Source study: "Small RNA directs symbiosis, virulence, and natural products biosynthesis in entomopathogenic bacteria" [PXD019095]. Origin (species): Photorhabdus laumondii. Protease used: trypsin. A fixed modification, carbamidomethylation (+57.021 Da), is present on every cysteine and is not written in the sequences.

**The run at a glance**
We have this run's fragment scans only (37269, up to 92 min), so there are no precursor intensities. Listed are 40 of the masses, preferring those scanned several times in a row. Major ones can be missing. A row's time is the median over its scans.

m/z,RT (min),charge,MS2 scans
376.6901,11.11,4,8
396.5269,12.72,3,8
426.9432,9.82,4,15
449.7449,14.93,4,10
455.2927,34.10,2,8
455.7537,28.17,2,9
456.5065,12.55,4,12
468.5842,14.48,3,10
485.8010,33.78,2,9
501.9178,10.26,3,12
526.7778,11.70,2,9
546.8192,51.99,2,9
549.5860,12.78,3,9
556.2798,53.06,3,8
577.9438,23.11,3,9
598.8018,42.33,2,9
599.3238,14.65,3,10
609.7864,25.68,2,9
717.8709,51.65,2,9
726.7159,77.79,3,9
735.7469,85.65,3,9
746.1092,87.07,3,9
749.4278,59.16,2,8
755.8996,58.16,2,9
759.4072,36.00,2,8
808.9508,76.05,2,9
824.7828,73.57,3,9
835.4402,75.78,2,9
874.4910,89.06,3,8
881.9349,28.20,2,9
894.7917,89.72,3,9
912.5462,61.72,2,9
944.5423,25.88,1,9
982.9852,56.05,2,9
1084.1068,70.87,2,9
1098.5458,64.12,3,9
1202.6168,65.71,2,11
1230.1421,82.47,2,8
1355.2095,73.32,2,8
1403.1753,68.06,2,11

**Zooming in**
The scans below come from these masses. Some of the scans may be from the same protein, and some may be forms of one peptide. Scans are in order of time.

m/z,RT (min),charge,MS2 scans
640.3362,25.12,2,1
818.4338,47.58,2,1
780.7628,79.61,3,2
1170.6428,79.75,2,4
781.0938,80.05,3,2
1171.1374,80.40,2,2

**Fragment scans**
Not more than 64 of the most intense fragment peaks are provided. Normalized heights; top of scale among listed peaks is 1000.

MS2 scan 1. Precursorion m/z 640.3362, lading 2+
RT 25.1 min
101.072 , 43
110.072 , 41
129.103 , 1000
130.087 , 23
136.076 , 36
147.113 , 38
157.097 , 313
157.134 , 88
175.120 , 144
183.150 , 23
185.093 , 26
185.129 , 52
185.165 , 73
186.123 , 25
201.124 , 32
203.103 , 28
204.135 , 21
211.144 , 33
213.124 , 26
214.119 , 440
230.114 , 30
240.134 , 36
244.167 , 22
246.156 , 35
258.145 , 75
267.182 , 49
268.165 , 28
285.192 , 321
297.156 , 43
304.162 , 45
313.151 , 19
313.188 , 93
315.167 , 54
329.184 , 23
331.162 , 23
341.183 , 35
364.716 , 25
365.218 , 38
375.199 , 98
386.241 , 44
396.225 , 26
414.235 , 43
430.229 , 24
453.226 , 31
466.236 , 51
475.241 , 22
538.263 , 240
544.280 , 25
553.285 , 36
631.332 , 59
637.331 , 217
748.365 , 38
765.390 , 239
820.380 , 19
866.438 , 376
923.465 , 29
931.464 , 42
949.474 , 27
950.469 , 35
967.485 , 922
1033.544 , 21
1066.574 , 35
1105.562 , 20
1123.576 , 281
Fragment matches:
a2	129.103
y8	967.485
b3	214.119
y7	866.438
a4	285.192
b2	157.097
y10	1123.576
y4	538.263
y6	765.390
y5	637.331
y1	175.120
y3	375.199
b4	313.188
int GVT	258.145
parent-H2O^2	631.332
y2	304.162
a5	386.241
Q immonium	101.072
b5	414.235
y6-NH3	748.365
int GVT-H2O	240.134
Y immonium	136.076
y10-H2O^2	553.285
int VT	201.124
int TQ	230.114
int TT	203.103
y8-H2O	949.474
b5-H2O	396.225
int TT-H2O	185.093
a3	186.123
int VTTQ	430.229
int TTQ	331.162
int TQV	329.184
y8-H2O^2	475.241
b11	1105.562
int TTQ-H2O	313.151
Sequence: GVGVTTQVYAER
Certainty: 99%
Competing matches: none found

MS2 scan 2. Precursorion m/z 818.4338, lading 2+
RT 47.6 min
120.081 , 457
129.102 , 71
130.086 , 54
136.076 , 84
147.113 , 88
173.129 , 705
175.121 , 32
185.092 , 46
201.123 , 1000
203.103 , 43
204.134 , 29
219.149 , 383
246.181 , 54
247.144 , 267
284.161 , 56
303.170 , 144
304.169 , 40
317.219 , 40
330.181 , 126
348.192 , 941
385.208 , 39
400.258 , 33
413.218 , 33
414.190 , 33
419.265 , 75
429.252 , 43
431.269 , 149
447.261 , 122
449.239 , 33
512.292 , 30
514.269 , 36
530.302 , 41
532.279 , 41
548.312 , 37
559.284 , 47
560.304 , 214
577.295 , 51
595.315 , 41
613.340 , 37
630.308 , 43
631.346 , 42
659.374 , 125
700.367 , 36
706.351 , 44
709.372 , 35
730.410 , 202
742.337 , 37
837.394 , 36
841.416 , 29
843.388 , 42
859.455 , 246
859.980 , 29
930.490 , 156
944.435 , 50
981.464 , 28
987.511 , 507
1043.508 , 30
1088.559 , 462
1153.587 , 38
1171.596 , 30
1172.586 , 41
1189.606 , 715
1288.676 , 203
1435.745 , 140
Fragment matches:
b2	201.123
b3	348.192
y12	1189.606
a2	173.129
y10	987.511
y11	1088.559
F immonium	120.081
int VF-CO	219.149
int VF	247.144
y8	859.455
y5	560.304
y13	1288.676
y7	730.410
y9	930.490
y14	1435.745
b3-H2O	330.181
y6	659.374
b4	447.261
y1	147.113
a4	419.265
y1-H2O	129.102
y2	246.181
y1-NH3	130.086
int TT-H2O	185.092
b4-H2O	429.252
int TT	203.103
b6-H2O	631.346
b5-H2O	530.302
y12-NH3	1172.586
y3	317.219
b5	548.312
y14-H2O^2	709.372
int FVTT	449.239
y12-H2O	1171.596
Sequence: TVFVTTGAEAVENAVK
Certainty: 99%
Competing matches: none found

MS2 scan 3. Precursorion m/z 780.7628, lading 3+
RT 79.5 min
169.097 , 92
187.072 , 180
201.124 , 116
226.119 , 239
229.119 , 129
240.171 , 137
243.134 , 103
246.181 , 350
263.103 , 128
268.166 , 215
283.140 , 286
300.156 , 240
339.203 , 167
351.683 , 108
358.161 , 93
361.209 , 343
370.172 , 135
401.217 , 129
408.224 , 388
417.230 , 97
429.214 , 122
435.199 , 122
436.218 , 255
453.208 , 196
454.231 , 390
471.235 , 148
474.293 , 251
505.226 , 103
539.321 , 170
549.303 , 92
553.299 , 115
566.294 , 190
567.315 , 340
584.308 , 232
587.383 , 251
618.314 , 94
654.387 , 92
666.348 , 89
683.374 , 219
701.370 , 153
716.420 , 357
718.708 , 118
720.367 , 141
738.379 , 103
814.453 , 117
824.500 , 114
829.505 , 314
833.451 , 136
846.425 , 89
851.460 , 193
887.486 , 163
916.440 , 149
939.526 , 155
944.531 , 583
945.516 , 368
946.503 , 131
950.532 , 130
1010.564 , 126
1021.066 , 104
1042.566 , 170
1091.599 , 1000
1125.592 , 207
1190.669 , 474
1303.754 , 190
Fragment matches:
y9	1091.599
y8	944.531
y10	1190.669
b5	454.231
y6	716.420
y2	246.181
y3	361.209
b6	567.315
y7	829.505
int PAN	283.140
b5-H2O	436.218
y5	587.383
y4	474.293
b3	300.156
int PANSTL	584.308
int LPG	268.166
y11	1303.754
b2	187.072
a6	539.321
int GIPA	339.203
y16^2	887.486
int PANS	370.172
int DL	229.119
int FD	263.103
int DL-CO	201.124
y19^2	1021.066
int IE	243.134
int FDIE	505.226
int DIE	358.161
int PA	169.097
b6-H2O	549.303
Sequence: ADLPGIPANSTLVFDIELLDVK
Certainty: 99%
Competing matches: none found

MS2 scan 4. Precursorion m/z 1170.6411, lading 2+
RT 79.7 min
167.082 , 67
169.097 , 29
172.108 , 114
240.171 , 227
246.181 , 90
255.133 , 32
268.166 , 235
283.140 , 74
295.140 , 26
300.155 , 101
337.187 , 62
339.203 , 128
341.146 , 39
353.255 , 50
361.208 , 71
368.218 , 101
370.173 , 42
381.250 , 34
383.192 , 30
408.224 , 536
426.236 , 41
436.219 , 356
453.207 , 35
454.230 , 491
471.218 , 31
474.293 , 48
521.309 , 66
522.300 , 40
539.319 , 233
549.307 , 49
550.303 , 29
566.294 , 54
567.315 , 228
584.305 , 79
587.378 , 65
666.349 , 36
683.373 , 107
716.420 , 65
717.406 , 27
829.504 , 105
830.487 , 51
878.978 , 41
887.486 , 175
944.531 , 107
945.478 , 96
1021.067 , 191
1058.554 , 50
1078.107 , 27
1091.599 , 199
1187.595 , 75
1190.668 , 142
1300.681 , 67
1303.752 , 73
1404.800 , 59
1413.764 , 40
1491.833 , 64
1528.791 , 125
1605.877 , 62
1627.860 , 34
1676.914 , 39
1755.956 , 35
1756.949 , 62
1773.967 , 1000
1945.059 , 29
The same neutral mass as scan 3, at another charge and at about the same time. Shared peaks include scan 3's y6, y7, y8, y9, y10, y11, y16^2 and y19^2.
Fragment matches:
y16	1773.967
b5	454.230
b5-H2O	436.219
int LPG	268.166
a6	539.319
b6	567.315
y9	1091.599
y19^2	1021.067
y16^2	887.486
y10	1190.668
int GIPA	339.203
y8	944.531
y7	829.504
b3	300.155
y2	246.181
int PANSTL	584.305
int PAN	283.140
y11	1303.752
y3	361.208
y5	587.378
y6	716.420
y13	1491.833
y14	1605.877
y16-NH3	1756.949
y12	1404.800
b6-H2O	549.307
y4	474.293
int PANS	370.173
y16-NH3^2	878.978
a5	426.236
y15	1676.914
y16-H2O	1755.956
int LPGI	381.250
int PANST	471.218
int DLPG	383.192
int PGIPAN	550.303
int PA	169.097
Sequence: ADLPGIPANSTLVFDIELLDVK
Certainty: 99%
Competing matches: none found

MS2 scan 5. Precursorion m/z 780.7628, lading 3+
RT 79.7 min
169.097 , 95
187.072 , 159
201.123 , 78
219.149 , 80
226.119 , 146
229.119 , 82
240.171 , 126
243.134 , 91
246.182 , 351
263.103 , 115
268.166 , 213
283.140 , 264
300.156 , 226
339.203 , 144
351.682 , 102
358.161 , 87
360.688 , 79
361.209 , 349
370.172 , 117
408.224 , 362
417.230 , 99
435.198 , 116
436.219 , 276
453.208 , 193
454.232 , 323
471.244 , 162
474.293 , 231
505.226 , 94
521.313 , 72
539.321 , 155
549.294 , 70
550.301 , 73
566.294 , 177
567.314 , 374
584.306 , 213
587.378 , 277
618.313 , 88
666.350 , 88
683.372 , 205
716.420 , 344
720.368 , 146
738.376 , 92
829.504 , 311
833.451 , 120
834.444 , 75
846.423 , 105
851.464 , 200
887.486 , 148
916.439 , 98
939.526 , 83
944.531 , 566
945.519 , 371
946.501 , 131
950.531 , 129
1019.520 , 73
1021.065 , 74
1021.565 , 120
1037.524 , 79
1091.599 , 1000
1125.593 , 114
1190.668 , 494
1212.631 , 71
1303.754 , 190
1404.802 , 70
Same precursor as scan 3 and at about the same time. Shared peaks include that scan's y6, y7, y8, y9, y10, y11, y16^2 and y19^2.
Fragment matches:
y9	1091.599
y8	944.531
y10	1190.668
b6	567.314
y8 M+1	945.519
y2	246.182
y3	361.209
y6	716.420
b5	454.232
y7	829.504
y5	587.378
b5-H2O	436.219
int PAN	283.140
y4	474.293
b3	300.156
int LPG	268.166
int PANSTL	584.306
y11	1303.754
int DIEL	471.244
b2	187.072
a6	539.321
y16^2	887.486
int GIPA	339.203
y19^2 M+1	1021.565
int PANS	370.172
int FD	263.103
int PA	169.097
int FDIE	505.226
int IE	243.134
int DIE	358.161
int DL	229.119
b11	1037.524
int DL-CO	201.123
y19^2	1021.065
b11-H2O	1019.520
int PGIPAN	550.301
y12	1404.802
Sequence: ADLPGIPANSTLVFDIELLDVK
Certainty: 99%
Competing matches: none found

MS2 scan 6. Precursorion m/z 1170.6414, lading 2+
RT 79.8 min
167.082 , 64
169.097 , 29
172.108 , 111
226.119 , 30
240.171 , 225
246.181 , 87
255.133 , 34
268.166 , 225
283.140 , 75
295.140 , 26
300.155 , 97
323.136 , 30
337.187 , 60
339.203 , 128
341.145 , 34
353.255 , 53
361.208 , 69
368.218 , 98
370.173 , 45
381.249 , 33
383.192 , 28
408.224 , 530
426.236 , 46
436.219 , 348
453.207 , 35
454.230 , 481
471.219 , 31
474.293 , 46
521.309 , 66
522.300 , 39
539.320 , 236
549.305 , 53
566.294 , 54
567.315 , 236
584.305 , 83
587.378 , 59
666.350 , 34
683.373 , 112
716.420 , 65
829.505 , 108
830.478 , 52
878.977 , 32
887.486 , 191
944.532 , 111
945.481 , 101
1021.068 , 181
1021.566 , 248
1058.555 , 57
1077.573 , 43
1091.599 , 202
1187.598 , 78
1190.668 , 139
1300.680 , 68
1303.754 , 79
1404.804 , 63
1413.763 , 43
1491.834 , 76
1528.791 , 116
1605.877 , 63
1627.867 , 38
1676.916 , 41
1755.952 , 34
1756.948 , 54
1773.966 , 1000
The same precursor as scan 4 and at about the same time. Recurring here: that scan's y11, y12, y13, y14, y15, y16, y16^2 and y19^2.
Fragment matches:
y16	1773.966
b5	454.230
b5-H2O	436.219
y19^2 M+1	1021.566
a6	539.320
b6	567.315
int LPG	268.166
y9	1091.599
y16^2	887.486
y19^2	1021.068
y10	1190.668
int GIPA	339.203
y8	944.532
y7	829.505
b3	300.155
y2	246.181
int PANSTL	584.305
y11	1303.754
y13	1491.834
int PAN	283.140
y3	361.208
y6	716.420
y14	1605.877
y12	1404.804
y5	587.378
y16-NH3	1756.948
b6-H2O	549.305
y4	474.293
a5	426.236
int PANS	370.173
y15	1676.916
y16-H2O	1755.952
int LPGI	381.249
y16-NH3^2	878.977
int PANST	471.219
int PA	169.097
int DLPG	383.192
Sequence: ADLPGIPANSTLVFDIELLDVK
Certainty: 99%
Competing matches: none found

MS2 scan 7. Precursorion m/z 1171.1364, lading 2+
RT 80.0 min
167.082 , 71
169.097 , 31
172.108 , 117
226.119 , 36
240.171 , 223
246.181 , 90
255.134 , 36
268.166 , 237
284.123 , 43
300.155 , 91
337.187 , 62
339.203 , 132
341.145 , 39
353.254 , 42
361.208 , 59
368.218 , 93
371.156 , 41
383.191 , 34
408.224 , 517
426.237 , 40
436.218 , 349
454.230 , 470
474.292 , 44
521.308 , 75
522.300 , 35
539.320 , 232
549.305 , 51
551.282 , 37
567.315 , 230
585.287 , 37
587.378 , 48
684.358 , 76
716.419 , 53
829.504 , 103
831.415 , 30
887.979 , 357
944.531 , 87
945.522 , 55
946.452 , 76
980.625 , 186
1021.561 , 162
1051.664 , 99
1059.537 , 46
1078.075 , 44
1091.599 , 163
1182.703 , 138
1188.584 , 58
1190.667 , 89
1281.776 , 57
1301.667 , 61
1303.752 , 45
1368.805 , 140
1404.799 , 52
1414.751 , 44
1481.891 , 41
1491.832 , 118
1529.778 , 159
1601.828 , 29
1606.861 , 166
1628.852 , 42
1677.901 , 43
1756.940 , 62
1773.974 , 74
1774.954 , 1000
Against scan 6, the neutral mass is about 0.99 Da heavier. Shared peaks include scan 6's y6, y7, y8, y9, y10, y11, y12 and y13. Shifted by that mass, divided by the ion's charge: that scan's y14 to 1606.861, y15 to 1677.901, y16 to 1774.954, y16^2 to 887.979, y19^2 to 1021.561.
Fragment matches:
y16	1774.954
b5	454.230
y16^2	887.979
b5-H2O	436.218
int LPG	268.166
a6	539.320
b6	567.315
y14	1606.861
y9	1091.599
y19^2	1021.561
int GIPA	339.203
y13	1491.832
y7	829.504
b3	300.155
y2	246.181
y10	1190.667
y8	944.531
y16-H2O	1756.940
y3	361.208
y8 M+1	945.522
y6	716.419
y12	1404.799
b6-H2O	549.305
y5	587.378
y11	1303.752
y4	474.292
int PAN[Deamidated]	284.123
y15	1677.901
int PAN[Deamidated]S	371.156
a5	426.237
int PAN[Deamidated]STL	585.287
int PGIPAN[Deamidated]	551.282
int DLPG	383.191
int PA	169.097
Sequence: ADLPGIPAN[Deamidated]STLVFDIELLDVK
Certainty: 99%
Competing matches: none found

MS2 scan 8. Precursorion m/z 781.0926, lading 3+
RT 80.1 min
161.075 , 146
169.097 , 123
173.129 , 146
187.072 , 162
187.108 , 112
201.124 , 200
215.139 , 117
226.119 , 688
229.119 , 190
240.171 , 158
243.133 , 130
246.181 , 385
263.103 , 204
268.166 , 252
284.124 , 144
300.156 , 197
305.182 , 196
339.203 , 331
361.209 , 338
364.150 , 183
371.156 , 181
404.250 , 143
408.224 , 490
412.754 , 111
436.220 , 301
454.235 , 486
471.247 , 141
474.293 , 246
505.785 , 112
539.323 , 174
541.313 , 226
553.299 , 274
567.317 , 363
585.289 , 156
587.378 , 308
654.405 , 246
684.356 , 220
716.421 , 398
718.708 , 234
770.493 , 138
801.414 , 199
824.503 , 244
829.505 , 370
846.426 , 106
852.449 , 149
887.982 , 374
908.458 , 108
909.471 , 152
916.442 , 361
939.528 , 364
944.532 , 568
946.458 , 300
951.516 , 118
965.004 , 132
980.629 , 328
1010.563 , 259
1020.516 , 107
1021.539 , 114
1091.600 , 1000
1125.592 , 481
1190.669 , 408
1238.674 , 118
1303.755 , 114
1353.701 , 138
The same neutral mass as scan 7, in a different charge state and at about the same time. The peaks in common include that scan's y5, y6, y7, y8, y9, y10, y11 and y16^2.
Fragment matches:
y9	1091.600
y8	944.532
b5	454.235
y10	1190.669
y6	716.421
y2	246.181
y16^2	887.982
y7	829.505
b6	567.317
y3	361.209
int GIPA	339.203
y5	587.378
b5-H2O	436.220
int LPG	268.166
y4	474.293
b3	300.156
int PAN[Deamidated]S	371.156
a6	539.323
b2	187.072
int PAN[Deamidated]STL	585.289
int PAN[Deamidated]	284.124
int DIEL	471.247
y11	1303.755
Sequence: ADLPGIPAN[Deamidated]STLVFDIELLDVK
Certainty: 90%
Competing matches: none found

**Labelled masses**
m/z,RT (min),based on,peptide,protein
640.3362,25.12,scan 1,GVGVTTQVYAER,4-aminobutyrate--2-oxoglutarate transaminase (A0A6L9JJV2)
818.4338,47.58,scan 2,TVFVTTGAEAVENAVK,4-aminobutyrate--2-oxoglutarate transaminase (A0A6L9JJV2)
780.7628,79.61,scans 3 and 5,ADLPGIPANSTLVFDIELLDVK,fkpA
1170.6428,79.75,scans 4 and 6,ADLPGIPANSTLVFDIELLDVK,fkpA
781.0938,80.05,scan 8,ADLPGIPAN[Deamidated]STLVFDIELLDVK,fkpA
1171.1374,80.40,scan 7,ADLPGIPAN[Deamidated]STLVFDIELLDVK,fkpA

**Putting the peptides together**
- Scans 1 and 2: 2 peptides of 4-aminobutyrate--2-oxoglutarate transaminase (GPY51_03980, A0A6L9JJV2). These scans cover residues 17-28 and 104-119 of its 425 residues.